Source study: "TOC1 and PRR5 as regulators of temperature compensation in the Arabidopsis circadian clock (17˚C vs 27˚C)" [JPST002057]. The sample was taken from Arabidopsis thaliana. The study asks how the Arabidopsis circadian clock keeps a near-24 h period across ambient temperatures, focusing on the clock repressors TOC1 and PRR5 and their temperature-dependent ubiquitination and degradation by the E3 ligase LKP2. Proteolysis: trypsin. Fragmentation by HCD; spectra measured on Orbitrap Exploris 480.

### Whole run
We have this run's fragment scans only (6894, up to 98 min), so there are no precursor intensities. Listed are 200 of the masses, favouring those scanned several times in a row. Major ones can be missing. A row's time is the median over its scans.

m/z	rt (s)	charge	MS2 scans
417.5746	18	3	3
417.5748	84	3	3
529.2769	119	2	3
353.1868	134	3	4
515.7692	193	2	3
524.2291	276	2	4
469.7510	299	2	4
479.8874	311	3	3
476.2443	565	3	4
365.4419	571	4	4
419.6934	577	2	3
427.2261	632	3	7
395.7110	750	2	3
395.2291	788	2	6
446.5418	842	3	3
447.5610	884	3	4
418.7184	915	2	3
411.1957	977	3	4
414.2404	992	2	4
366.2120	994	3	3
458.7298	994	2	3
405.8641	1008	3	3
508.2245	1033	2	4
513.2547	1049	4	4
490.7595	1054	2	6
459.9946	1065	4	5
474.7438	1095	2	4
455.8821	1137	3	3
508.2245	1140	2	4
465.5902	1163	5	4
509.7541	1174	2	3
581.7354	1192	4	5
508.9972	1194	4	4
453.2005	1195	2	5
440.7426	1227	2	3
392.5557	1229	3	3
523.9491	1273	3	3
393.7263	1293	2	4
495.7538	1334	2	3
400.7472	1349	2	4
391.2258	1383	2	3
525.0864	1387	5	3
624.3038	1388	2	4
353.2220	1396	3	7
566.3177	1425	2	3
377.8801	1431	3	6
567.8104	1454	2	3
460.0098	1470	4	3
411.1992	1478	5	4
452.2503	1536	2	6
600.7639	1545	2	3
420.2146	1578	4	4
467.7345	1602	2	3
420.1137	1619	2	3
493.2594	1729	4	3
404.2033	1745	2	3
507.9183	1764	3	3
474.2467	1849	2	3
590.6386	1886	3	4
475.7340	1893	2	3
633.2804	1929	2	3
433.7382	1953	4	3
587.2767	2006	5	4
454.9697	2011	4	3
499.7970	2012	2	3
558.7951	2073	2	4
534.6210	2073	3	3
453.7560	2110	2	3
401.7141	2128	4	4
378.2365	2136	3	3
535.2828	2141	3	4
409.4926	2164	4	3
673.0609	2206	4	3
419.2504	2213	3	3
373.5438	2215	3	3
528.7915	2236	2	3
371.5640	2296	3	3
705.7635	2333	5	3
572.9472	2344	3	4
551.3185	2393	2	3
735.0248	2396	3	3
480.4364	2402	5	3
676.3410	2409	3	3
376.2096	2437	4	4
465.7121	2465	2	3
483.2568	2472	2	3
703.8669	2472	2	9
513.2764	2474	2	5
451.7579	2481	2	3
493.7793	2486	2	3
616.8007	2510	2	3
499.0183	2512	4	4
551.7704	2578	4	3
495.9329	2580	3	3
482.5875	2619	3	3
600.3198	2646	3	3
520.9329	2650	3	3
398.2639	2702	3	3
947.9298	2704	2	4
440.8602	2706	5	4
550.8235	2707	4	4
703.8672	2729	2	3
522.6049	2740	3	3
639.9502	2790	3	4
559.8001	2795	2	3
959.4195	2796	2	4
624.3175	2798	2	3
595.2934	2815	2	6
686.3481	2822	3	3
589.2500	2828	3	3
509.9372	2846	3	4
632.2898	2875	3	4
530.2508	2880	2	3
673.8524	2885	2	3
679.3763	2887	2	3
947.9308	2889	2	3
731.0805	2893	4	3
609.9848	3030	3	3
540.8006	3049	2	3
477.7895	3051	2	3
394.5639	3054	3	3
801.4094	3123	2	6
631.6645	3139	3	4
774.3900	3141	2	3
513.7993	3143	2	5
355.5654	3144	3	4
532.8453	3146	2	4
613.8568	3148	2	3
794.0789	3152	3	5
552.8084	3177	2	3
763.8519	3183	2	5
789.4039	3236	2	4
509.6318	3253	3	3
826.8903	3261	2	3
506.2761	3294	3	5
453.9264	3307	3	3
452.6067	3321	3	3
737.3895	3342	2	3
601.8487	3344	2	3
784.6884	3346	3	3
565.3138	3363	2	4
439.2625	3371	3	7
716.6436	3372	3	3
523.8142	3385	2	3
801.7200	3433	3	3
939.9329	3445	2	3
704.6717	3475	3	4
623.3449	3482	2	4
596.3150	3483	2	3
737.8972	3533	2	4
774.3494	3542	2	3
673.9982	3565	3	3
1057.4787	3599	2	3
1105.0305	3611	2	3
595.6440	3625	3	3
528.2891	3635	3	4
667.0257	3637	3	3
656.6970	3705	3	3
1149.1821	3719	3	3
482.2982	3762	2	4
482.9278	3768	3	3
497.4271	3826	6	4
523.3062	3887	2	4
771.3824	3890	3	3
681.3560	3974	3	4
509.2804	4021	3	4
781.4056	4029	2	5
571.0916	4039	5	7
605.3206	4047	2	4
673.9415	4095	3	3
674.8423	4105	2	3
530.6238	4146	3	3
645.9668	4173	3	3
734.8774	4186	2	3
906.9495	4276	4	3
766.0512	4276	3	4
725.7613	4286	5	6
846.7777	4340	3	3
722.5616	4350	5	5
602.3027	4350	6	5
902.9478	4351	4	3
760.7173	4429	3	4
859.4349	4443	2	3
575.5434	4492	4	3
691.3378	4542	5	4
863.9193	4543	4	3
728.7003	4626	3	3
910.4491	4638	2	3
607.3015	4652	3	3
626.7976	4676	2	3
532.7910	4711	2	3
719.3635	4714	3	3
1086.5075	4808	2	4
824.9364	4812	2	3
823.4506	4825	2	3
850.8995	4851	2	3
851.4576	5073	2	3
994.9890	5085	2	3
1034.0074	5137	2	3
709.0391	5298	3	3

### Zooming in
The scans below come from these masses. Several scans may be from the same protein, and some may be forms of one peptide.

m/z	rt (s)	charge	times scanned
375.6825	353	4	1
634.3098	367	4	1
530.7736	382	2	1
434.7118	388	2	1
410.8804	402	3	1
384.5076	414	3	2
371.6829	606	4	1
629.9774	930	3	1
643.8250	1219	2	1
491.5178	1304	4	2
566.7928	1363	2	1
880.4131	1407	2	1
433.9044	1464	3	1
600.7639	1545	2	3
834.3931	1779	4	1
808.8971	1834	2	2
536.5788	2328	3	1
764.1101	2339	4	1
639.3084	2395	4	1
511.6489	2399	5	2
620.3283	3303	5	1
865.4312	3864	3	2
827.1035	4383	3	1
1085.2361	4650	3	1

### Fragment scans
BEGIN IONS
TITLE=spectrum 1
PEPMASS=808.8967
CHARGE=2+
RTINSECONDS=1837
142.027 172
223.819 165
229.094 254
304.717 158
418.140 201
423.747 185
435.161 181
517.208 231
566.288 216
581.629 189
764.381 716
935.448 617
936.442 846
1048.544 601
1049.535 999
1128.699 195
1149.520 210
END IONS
What it could be: {"NNGPSVLGNPTTSSGSK": "90%"}
From: Protein TIME FOR COFFEE (TIC, Q94KE2)
Ion assignments:
- 229.09: b2
- 566.29: y6
- 764.38: y8
- 935.45: y10
- 1048.54: y11

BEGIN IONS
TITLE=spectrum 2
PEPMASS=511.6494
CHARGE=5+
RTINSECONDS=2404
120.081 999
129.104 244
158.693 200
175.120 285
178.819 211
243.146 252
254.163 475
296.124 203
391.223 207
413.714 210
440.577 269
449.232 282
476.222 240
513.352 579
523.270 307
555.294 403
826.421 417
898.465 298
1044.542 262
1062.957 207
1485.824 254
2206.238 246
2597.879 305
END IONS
What it could be: {"RPHESWASSTTGGGVFASGEQIHR": "90%"}
From: Protein TIME FOR COFFEE (TIC, Q94KE2)
Ion assignments:
- 120.08: imm F
- 175.12: y1
- 254.16: b2
- 391.22: b3
- 413.71: y7^2
- 449.23: y8^2
- 476.22: b8^2
- 826.42: y7
- 1044.54: y9

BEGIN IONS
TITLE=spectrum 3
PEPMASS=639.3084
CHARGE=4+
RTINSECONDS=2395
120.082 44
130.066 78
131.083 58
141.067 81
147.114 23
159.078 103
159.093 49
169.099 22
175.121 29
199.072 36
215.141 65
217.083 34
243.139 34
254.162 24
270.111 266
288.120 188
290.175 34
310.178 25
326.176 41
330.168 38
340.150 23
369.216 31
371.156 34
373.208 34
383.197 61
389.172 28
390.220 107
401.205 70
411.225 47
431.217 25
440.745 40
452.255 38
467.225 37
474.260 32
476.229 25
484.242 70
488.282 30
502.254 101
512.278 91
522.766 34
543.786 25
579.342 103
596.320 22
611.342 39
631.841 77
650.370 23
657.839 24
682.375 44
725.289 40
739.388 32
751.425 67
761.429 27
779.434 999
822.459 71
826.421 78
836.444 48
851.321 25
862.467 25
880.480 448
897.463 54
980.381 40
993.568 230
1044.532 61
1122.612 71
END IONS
Same neutral mass as scan 2, in a different charge state and at about the same time. Shared peaks include scan 2's b2, b8^2, y1, y7 and y9.
What it could be: {"RPHESWASSTTGGGVFASGEQIHR": "90%"}
From: Protein TIME FOR COFFEE (TIC, Q94KE2)
Ion assignments:
- 120.08: imm F
- 159.09: imm W
- 175.12: y1
- 254.16: b2
- 373.21: b3-H2O
- 467.23: b8-H2O^2
- 476.23: b8^2
- 502.25: b4-H2O
- 522.77: y9^2
- 657.84: y13^2
- 682.38: y5
- 739.39: y6
- 826.42: y7
- 897.46: y8
- 1044.53: y9

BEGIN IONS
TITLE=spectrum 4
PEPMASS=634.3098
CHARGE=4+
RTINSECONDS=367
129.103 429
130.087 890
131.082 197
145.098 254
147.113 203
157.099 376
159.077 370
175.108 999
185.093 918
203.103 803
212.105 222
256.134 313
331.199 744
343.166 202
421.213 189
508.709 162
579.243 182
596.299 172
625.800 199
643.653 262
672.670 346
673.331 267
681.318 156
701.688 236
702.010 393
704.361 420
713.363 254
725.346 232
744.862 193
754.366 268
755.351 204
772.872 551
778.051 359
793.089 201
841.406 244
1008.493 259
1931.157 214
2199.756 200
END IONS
What it could be: {"TTASASSAANKGGQASTTTHSASQPSK": "90%"}
From: Protein TIME FOR COFFEE (TIC, Q94KE2)
Ion assignments:
- 129.10: y1-H2O
- 130.09: y1-NH3
- 131.08: int AS-CO
- 147.11: y1
- 157.10: y3-H2O^2
- 159.08: int AS
- 175.11: a2
- 185.09: b2-H2O
- 203.10: b2
- 256.13: b3-H2O
- 331.20: y3
- 343.17: b4-H2O
- 421.21: y8^2
- 596.30: y18^3
- 643.65: y20^3
- 672.67: y21^3
- 704.36: y7
- 754.37: y24^3
- 772.87: y16^2
- 778.05: y25^3
- 1008.49: y21^2

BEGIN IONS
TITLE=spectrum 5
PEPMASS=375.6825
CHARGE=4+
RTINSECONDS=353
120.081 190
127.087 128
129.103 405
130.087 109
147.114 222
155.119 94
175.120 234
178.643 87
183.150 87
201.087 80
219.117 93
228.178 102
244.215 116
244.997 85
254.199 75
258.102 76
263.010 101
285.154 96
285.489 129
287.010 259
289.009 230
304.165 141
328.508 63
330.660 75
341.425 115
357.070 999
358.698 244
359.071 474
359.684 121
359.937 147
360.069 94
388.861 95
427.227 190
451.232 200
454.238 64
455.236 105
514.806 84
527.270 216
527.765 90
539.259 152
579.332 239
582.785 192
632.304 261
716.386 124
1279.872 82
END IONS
What it could be: {"M[Oxidation]VAEAEHHKFER": "99%"}
From: Protein TIME FOR COFFEE (TIC, Q94KE2)
Ion assignments:
- 120.08: imm F
- 175.12: y1
- 219.12: a2
- 285.15: y6^3
- 304.17: y2
- 358.70: y5^2
- 359.68: precursor-CH4SO^4
- 359.94: precursor-CH4SO^4+i
- 427.23: y6^2
- 451.23: y3
- 527.27: y8^2
- 579.33: y4
- 582.79: y9-H2O^2
- 716.39: y5

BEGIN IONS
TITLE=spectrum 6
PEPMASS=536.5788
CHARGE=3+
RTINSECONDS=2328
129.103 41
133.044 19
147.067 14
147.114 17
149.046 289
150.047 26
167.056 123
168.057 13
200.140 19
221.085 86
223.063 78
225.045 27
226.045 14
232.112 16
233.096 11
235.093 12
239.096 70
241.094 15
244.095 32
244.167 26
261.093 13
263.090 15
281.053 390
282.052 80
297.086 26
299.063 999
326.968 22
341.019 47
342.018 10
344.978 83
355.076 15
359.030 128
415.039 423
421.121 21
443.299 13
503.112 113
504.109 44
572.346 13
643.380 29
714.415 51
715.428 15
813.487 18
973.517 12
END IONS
What it could be: {"GGEMMEC[Carbamidomethyl]VAAEAKPK": "90%"}
From: Protein TIME FOR COFFEE (TIC, Q94KE2)
Ion assignments:
- 129.10: y1-H2O
- 133.04: imm C(cam)
- 147.11: y1
- 244.10: b3
- 244.17: y2
- 443.30: y4
- 572.35: y5
- 643.38: y6
- 714.42: y7
- 813.49: y8
- 973.52: y9

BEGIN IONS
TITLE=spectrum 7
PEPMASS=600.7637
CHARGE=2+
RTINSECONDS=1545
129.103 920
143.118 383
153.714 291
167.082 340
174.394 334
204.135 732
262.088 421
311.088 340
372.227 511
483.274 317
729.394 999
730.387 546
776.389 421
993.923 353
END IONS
What it could be: {"M[Oxidation]NYGASLEDGK": "90%"}
From: Protein TIME FOR COFFEE (TIC, Q94KE2)
Ion assignments:
- 129.10: y1-H2O
- 204.14: y2
- 262.09: b2
- 776.39: y8

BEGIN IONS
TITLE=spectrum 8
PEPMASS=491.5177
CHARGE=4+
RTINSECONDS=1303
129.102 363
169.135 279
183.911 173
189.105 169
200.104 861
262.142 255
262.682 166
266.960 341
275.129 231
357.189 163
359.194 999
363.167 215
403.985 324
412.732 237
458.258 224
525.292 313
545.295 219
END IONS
What it could be: {"HHVQKPPPQQQLSVPDK": "90%"}
From: Protein TIME FOR COFFEE (TIC, Q94KE2)
Ion assignments:
- 129.10: y1-H2O
- 262.14: y2
- 275.13: b2
- 359.19: y3
- 412.73: b7^2
- 458.26: y4
- 525.29: b9^2
- 545.30: y5

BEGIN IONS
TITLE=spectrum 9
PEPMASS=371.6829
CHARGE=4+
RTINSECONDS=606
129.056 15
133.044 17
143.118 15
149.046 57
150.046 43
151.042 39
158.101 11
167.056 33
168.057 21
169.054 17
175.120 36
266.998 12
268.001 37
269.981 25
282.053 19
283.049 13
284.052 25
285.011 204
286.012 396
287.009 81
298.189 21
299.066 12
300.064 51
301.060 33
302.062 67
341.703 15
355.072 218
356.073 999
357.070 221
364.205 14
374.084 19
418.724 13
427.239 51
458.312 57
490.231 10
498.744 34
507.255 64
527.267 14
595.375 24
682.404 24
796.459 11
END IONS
What it could be: {"MVAEAEHHKFER": "60%"}
From: Protein TIME FOR COFFEE (TIC, Q94KE2), if the peptide is right
Ion assignments:
- 175.12: y1
- 527.27: y8^2

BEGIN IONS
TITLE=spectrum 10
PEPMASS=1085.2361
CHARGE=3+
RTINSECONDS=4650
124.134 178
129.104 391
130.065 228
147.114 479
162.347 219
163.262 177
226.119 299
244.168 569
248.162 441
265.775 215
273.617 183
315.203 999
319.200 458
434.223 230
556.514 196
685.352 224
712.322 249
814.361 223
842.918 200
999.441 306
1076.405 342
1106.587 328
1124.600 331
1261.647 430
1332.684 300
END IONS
What it could be: {"VSSPISNPQTLPQSSITLAANSSSSNVSAIAPK": "60%"}
From: Protein TIME FOR COFFEE (TIC, Q94KE2), if the peptide is right
Ion assignments:
- 129.10: y1-H2O
- 147.11: y1
- 226.12: int PQ
- 244.17: y2
- 315.20: y3
- 685.35: b7
- 1106.59: b11-H2O
- 1124.60: b11
- 1261.65: y13
- 1332.68: y14

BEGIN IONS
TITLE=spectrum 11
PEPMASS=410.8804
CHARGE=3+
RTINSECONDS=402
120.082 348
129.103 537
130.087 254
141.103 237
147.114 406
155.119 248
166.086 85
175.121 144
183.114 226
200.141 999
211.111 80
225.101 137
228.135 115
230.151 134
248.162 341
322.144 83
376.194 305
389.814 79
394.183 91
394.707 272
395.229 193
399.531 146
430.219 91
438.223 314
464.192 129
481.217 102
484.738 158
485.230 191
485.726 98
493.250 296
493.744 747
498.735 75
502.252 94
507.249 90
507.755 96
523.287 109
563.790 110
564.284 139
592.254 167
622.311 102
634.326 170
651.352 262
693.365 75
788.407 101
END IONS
What it could be: {"NIQSHQQFTK": "99%"}
From: Protein TIME FOR COFFEE (TIC, Q94KE2)
Ion assignments:
- 120.08: imm F
- 129.10: y1-H2O
- 130.09: y1-NH3
- 147.11: y1
- 200.14: a2
- 211.11: b2-NH3
- 225.10: int SH
- 228.14: b2
- 230.15: y2-H2O
- 248.16: y2
- 394.18: int HQQ
- 394.71: y6^2
- 395.23: y3
- 438.22: y7^2
- 481.22: int QSHQ
- 493.25: y8-H2O^2
- 493.74: y8-NH3^2
- 502.25: y8^2
- 523.29: y4
- 634.33: y5-NH3
- 651.35: y5
- 788.41: y6

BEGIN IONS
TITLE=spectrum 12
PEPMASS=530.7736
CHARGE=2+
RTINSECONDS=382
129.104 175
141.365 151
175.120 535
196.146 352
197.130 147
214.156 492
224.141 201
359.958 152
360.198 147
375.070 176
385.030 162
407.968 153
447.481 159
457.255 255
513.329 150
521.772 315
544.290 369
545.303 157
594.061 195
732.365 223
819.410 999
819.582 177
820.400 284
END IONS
What it could be: {"QISSTSPANR": "99%"}
From: Protein TIME FOR COFFEE (TIC, Q94KE2)
Ion assignments:
- 175.12: y1
- 214.16: a2
- 224.14: b2-H2O
- 360.20: y3
- 457.26: y4
- 521.77: precursor-H2O^2
- 544.29: y5
- 732.37: y7
- 819.41: y8

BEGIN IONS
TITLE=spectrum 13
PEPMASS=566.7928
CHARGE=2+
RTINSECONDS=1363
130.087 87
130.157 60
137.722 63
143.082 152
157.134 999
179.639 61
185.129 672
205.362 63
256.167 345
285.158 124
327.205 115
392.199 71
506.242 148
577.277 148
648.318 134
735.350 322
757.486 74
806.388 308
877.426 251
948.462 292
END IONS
What it could be: {"AIAAASAANNMK": "99%"}
From: Protein TIME FOR COFFEE (TIC, Q94KE2)
Ion assignments:
- 130.09: y1-NH3
- 143.08: int AA
- 157.13: a2
- 185.13: b2
- 256.17: b3
- 327.21: b4
- 392.20: y3
- 506.24: y4
- 577.28: y5
- 648.32: y6
- 735.35: y7
- 806.39: y8
- 877.43: y9
- 948.46: y10

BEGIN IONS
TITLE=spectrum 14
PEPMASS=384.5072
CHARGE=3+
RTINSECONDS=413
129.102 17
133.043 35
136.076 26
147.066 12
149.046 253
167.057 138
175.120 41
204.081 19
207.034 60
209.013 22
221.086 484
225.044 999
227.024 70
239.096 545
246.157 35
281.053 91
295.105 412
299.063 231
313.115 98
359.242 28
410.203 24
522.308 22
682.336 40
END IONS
What it could be: {"C[Carbamidomethyl]ATHC[Carbamidomethyl]YIAR": "90%"}
From: Protein TIME FOR COFFEE (TIC, Q94KE2)
Ion assignments:
- 133.04: a1
- 136.08: imm Y
- 175.12: y1
- 204.08: a2
- 246.16: y2
- 359.24: y3
- 410.20: y6^2
- 522.31: y4
- 682.34: y5

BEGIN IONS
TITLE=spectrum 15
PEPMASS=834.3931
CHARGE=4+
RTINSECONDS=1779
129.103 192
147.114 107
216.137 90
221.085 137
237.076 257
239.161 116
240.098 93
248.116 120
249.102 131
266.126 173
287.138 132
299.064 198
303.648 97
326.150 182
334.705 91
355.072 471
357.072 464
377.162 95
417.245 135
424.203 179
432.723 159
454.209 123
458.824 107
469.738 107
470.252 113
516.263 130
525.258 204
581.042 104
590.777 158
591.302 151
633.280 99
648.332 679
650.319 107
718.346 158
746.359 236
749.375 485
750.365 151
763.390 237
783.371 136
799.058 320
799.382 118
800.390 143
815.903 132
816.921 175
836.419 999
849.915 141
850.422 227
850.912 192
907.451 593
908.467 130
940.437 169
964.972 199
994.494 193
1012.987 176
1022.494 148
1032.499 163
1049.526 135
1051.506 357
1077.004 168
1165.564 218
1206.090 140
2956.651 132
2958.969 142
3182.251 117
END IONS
What it could be: {"QHQQQLTGQMLQSHAPNNQNGSASTGSSAAQK": "90%"}
From: Protein TIME FOR COFFEE (TIC, Q94KE2)
Ion assignments:
- 129.10: y1-H2O
- 147.11: y1
- 248.12: b2-H2O
- 249.10: b2-NH3
- 266.13: b2
- 287.14: int TGQ
- 326.15: int PNN
- 377.16: b3-NH3
- 417.25: y4
- 424.20: b7-NH3^2
- 432.72: b7^2
- 454.21: int PNNQ
- 516.26: b9-H2O^2
- 525.26: b9^2
- 590.78: b10^2
- 591.30: y6
- 633.28: b5-NH3
- 648.33: y7
- 746.36: b6-NH3
- 749.38: y8
- 763.39: b6
- 836.42: y9
- 849.92: b15-H2O^2
- 850.42: b15-NH3^2
- 907.45: y10
- 994.49: y11
- 1012.99: b18-NH3^2
- 1032.50: b9-NH3
- 1049.53: b9
- 1051.51: y12
- 1077.00: b19-NH3^2
- 1165.56: y13

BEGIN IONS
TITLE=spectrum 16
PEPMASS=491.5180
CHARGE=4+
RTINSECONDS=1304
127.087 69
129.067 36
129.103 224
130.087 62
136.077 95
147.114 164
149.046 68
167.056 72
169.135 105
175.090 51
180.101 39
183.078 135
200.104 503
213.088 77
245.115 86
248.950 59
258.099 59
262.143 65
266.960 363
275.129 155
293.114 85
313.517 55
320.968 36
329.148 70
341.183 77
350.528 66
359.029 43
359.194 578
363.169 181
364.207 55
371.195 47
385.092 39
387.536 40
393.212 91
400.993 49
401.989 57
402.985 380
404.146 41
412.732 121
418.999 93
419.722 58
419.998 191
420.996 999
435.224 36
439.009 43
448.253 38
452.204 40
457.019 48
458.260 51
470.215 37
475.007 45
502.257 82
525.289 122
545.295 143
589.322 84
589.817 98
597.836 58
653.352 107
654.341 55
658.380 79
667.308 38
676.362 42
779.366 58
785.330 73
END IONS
The same precursor as scan 8 and at about the same time. Recurring here: that scan's b2, b7^2, b9^2, y2, y3, y4 and y5.
What it could be: {"HHVQKPPPQQQLSVPDK": "99%"}
From: Protein TIME FOR COFFEE (TIC, Q94KE2)
Ion assignments:
- 129.10: y1-H2O
- 130.09: y1-NH3
- 147.11: y1
- 180.10: y3^2
- 245.12: y2-NH3
- 262.14: y2
- 275.13: b2
- 341.18: y3-H2O
- 350.53: b9^3
- 359.19: y3
- 364.21: b6^2
- 393.21: b10^3
- 412.73: b7^2
- 458.26: y4
- 502.26: b4
- 525.29: b9^2
- 545.30: y5
- 589.32: b10^2
- 653.35: b11^2
- 658.38: y6

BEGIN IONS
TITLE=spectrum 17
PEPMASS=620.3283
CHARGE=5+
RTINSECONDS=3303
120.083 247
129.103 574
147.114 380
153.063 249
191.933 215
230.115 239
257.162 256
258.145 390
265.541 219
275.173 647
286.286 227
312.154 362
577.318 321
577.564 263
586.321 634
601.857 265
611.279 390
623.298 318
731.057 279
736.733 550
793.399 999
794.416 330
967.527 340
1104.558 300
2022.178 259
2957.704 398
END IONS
What it could be: {"TQQHQLGPPGFTNVHAVSSAVQVKPVDQK": "90%"}
From: Protein TIME FOR COFFEE (TIC, Q94KE2)
Ion assignments:
- 120.08: imm F
- 129.10: y1-H2O
- 147.11: y1
- 230.12: b2
- 257.16: y2-H2O
- 258.15: y2-NH3
- 275.17: y2
- 312.15: b5^2
- 586.32: y5
- 623.30: b5
- 736.73: y21^3
- 793.40: b7

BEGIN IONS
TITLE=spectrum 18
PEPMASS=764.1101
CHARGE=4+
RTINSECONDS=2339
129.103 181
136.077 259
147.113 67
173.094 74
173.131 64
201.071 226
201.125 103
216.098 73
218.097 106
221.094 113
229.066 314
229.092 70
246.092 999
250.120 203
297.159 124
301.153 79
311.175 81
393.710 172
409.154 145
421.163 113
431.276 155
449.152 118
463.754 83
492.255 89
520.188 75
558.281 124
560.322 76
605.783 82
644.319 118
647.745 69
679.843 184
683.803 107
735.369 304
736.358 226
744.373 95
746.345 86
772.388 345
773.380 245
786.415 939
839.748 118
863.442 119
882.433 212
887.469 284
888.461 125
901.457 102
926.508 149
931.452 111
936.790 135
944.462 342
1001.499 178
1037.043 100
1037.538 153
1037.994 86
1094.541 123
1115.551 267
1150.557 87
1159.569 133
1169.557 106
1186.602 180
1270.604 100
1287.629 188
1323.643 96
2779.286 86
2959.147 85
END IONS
What it could be: {"MNYGASLEDGKSGSIGGAATANNTPEEQRK": "99%"}
From: Protein TIME FOR COFFEE (TIC, Q94KE2)
Ion assignments:
- 129.10: y1-H2O
- 136.08: imm Y
- 147.11: y1
- 173.09: int AT
- 173.13: int SL-CO
- 201.13: int SL
- 216.10: int NT
- 218.10: a2
- 221.09: int YG
- 229.07: b2-NH3
- 246.09: b2
- 301.15: int DGK
- 393.71: y6^2
- 409.15: b3
- 431.28: y3
- 449.15: b4-NH3
- 492.26: y8-H2O^2
- 520.19: b5-NH3
- 558.28: y9^2
- 560.32: y4
- 644.32: y11^2
- 679.84: y12^2
- 735.37: y14-NH3^2
- 772.39: y15^2
- 786.42: y6
- 839.75: y25^3
- 863.44: y17-H2O^2
- 882.43: y27^3
- 887.47: y7
- 936.79: y28^3
- 944.46: y19^2
- 1001.50: y8
- 1037.04: y21^2
- 1037.54: y21^2+i
- 1094.54: y22^2
- 1115.55: y9
- 1150.56: y23-NH3^2
- 1169.56: y10-NH3
- 1186.60: y10
- 1270.60: y11-NH3
- 1287.63: y11

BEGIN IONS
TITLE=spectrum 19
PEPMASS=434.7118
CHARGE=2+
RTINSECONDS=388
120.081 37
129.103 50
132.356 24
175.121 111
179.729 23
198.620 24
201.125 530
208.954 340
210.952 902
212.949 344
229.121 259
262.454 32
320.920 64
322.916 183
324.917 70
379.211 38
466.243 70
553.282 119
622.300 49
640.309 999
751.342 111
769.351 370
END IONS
What it could be: {"VESSSGFR": "99%"}
From: Protein TIME FOR COFFEE (TIC, Q94KE2)
Ion assignments:
- 120.08: imm F
- 175.12: y1
- 201.13: a2
- 229.12: b2
- 379.21: y3
- 466.24: y4
- 553.28: y5
- 622.30: y6-H2O
- 640.31: y6
- 751.34: y7-H2O
- 769.35: y7

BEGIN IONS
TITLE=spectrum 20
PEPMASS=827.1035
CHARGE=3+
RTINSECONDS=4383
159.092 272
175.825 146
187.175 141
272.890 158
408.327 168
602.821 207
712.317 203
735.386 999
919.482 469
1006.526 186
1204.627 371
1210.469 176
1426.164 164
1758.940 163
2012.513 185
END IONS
What it could be: {"VSPASILASPSPPAPTSPSSSSISVR": "60%"}
From: Protein TIME FOR COFFEE (TIC, Q94KE2), if the peptide is right
Ion assignments:
- 602.82: y12^2
- 735.39: y7
- 919.48: y9
- 1006.53: y10
- 1204.63: y12

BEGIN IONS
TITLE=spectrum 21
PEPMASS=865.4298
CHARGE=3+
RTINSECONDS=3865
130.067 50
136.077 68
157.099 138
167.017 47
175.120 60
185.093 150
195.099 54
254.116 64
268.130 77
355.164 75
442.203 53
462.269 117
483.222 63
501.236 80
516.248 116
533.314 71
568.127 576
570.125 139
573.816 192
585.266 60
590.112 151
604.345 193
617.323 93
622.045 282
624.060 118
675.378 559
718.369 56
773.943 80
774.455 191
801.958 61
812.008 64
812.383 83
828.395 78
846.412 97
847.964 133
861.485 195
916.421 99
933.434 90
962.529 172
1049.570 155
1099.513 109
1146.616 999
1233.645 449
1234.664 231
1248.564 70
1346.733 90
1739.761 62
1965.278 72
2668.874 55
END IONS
What it could be: {"TTNTTQAQSPSMLSPSTSVAAASSLR": "99%"}
From: Protein TIME FOR COFFEE (TIC, Q94KE2)
Ion assignments:
- 175.12: y1
- 185.09: b2-H2O
- 462.27: y4
- 501.24: b5-H2O
- 516.25: int PSMLS
- 533.31: y5
- 573.82: y12^2
- 604.35: y6
- 617.32: y13^2
- 675.38: y7
- 774.46: y8
- 828.40: b8-H2O
- 846.41: b8
- 861.49: y9
- 916.42: b9-NH3
- 933.43: b9
- 962.53: y10
- 1049.57: y11
- 1099.51: b11-H2O
- 1146.62: y12
- 1233.65: y13
- 1248.56: b12
- 1346.73: y14

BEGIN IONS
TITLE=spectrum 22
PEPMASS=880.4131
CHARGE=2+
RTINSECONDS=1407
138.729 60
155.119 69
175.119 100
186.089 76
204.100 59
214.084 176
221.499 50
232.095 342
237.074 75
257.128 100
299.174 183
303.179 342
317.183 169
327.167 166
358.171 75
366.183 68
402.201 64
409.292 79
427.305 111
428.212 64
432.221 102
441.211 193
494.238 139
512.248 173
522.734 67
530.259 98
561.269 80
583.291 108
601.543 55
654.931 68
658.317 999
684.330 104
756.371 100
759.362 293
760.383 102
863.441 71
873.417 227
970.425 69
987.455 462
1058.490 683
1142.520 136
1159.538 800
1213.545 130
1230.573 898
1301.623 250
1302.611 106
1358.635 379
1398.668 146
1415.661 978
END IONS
What it could be: {"SGSIGGAATANNTPEEQR": "99%"}
From: Protein TIME FOR COFFEE (TIC, Q94KE2)
Ion assignments:
- 175.12: y1
- 186.09: int AN
- 204.10: a3
- 214.08: b3-H2O
- 232.10: b3
- 257.13: int GGAA
- 299.17: int IGGA
- 303.18: y2
- 327.17: b4-H2O
- 358.17: int ATAN
- 402.20: b5
- 432.22: y3
- 441.21: b6-H2O
- 512.25: b7-H2O
- 530.26: b7
- 561.27: y4
- 583.29: b8-H2O
- 658.32: y5
- 684.33: b9-H2O
- 756.37: y15-NH3^2
- 759.36: y6
- 873.42: y7
- 970.43: y8-NH3
- 987.46: y8
- 1058.49: y9
- 1142.52: y10-NH3
- 1159.54: y10
- 1213.55: y11-NH3
- 1230.57: y11
- 1301.62: y12
- 1358.64: y13
- 1415.66: y14

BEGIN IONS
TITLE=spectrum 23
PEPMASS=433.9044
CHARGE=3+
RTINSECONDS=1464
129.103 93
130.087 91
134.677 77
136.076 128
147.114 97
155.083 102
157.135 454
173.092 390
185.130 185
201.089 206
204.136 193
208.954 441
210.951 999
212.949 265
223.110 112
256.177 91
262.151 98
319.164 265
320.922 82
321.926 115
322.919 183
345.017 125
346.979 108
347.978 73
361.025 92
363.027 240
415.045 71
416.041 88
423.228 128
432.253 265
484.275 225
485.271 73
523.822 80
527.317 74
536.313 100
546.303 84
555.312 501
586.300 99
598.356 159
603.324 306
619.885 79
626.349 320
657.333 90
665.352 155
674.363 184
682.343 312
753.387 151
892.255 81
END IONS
What it could be: {"RVPMAAAGNGLSR": "99%"}
From: Protein TIME FOR COFFEE (TIC, Q94KE2)
Ion assignments:
- 256.18: b2
- 262.15: y2
- 432.25: y4
- 484.28: b4
- 527.32: a5
- 546.30: y5
- 555.31: b5
- 586.30: y6-NH3
- 598.36: a6
- 603.32: y6
- 626.35: b6
- 657.33: y7-NH3
- 674.36: y7

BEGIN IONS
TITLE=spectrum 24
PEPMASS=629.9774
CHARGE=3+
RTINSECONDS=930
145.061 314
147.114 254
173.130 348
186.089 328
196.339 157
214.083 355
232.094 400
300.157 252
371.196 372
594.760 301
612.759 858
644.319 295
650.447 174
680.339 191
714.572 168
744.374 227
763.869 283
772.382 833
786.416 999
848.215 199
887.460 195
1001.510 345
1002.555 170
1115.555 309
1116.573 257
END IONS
Compared with scan 22, this peptide measures about 128.10 Da heavier. The peaks in common include that scan's b3. Shifted by that mass: scan 22's y5 to 786.42 (y6 here), y6 to 887.46 (y7 here), y7 to 1001.51 (y8 here), y8 to 1115.56 (y9 here).
What it could be: {"SGSIGGAATANNTPEEQRK": "99%"}
From: Protein TIME FOR COFFEE (TIC, Q94KE2)
Ion assignments:
- 145.06: b2
- 147.11: y1
- 186.09: int AN
- 214.08: b3-H2O
- 232.09: b3
- 644.32: y11^2
- 763.87: y15-NH3^2
- 772.38: y15^2
- 786.42: y6
- 887.46: y7
- 1001.51: y8
- 1115.56: y9

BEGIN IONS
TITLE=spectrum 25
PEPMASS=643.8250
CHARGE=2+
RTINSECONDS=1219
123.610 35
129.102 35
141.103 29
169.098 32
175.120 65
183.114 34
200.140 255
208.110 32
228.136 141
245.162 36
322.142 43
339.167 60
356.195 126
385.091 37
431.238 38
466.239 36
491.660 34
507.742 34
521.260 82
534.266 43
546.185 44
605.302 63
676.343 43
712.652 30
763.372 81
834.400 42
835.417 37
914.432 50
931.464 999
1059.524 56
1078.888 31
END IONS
What it could be: {"NLQPASAASSAGGR": "99%"}
From: Protein TIME FOR COFFEE (TIC, Q94KE2)
Ion assignments:
- 141.10: int PA-CO
- 169.10: int PA
- 175.12: y1
- 200.14: a2
- 228.14: b2
- 339.17: b3-NH3
- 356.20: b3
- 466.24: y11^2
- 521.26: y12-H2O^2
- 534.27: y6
- 605.30: y7
- 676.34: y8
- 763.37: y9
- 914.43: y11-NH3
- 931.46: y11
- 1059.52: y12

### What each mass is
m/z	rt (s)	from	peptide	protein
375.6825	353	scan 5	M[Oxidation]VAEAEHHKFER	TIC
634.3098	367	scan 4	TTASASSAANKGGQASTTTHSASQPSK	TIC
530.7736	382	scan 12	QISSTSPANR	TIC
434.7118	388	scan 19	VESSSGFR	TIC
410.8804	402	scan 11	NIQSHQQFTK	TIC
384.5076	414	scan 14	C[Carbamidomethyl]ATHC[Carbamidomethyl]YIAR	TIC
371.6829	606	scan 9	MVAEAEHHKFER (uncertain)	TIC, if the peptide is right
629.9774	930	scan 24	SGSIGGAATANNTPEEQRK	TIC
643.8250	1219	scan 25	NLQPASAASSAGGR	TIC
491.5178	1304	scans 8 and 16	HHVQKPPPQQQLSVPDK	TIC
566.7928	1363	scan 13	AIAAASAANNMK	TIC
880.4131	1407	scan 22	SGSIGGAATANNTPEEQR	TIC
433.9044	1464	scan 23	RVPMAAAGNGLSR	TIC
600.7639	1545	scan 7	M[Oxidation]NYGASLEDGK	TIC
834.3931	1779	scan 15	QHQQQLTGQMLQSHAPNNQNGSASTGSSAAQK	TIC
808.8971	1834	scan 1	NNGPSVLGNPTTSSGSK	TIC
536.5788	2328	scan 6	GGEMMEC[Carbamidomethyl]VAAEAKPK	TIC
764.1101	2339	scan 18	MNYGASLEDGKSGSIGGAATANNTPEEQRK	TIC
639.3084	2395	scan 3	RPHESWASSTTGGGVFASGEQIHR	TIC
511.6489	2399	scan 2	RPHESWASSTTGGGVFASGEQIHR	TIC
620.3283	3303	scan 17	TQQHQLGPPGFTNVHAVSSAVQVKPVDQK	TIC
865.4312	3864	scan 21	TTNTTQAQSPSMLSPSTSVAAASSLR	TIC
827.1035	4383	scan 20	VSPASILASPSPPAPTSPSSSSISVR (uncertain)	TIC, if the peptide is right
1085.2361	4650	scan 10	VSSPISNPQTLPQSSITLAANSSSSNVSAIAPK (uncertain)	TIC, if the peptide is right

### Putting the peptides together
- Scans 1, 2, 3, 4, 5, 6, 7, 8, 11, 12, 13, 14, 15, 16, 17, 18, 19, 21, 22, 23, 24 and 25: 20 peptides of Protein TIME FOR COFFEE (TIC, Q94KE2). These scans cover residues 9-21, 218-251, 465-472, 505-519, 551-562, 582-598, 659-677, 879-910, 1082-1111, 1276-1301, 1367-1424, 1498-1509 and 1517-1545 of its 1550 residues. Scans 9, 10 and 20 may belong here too.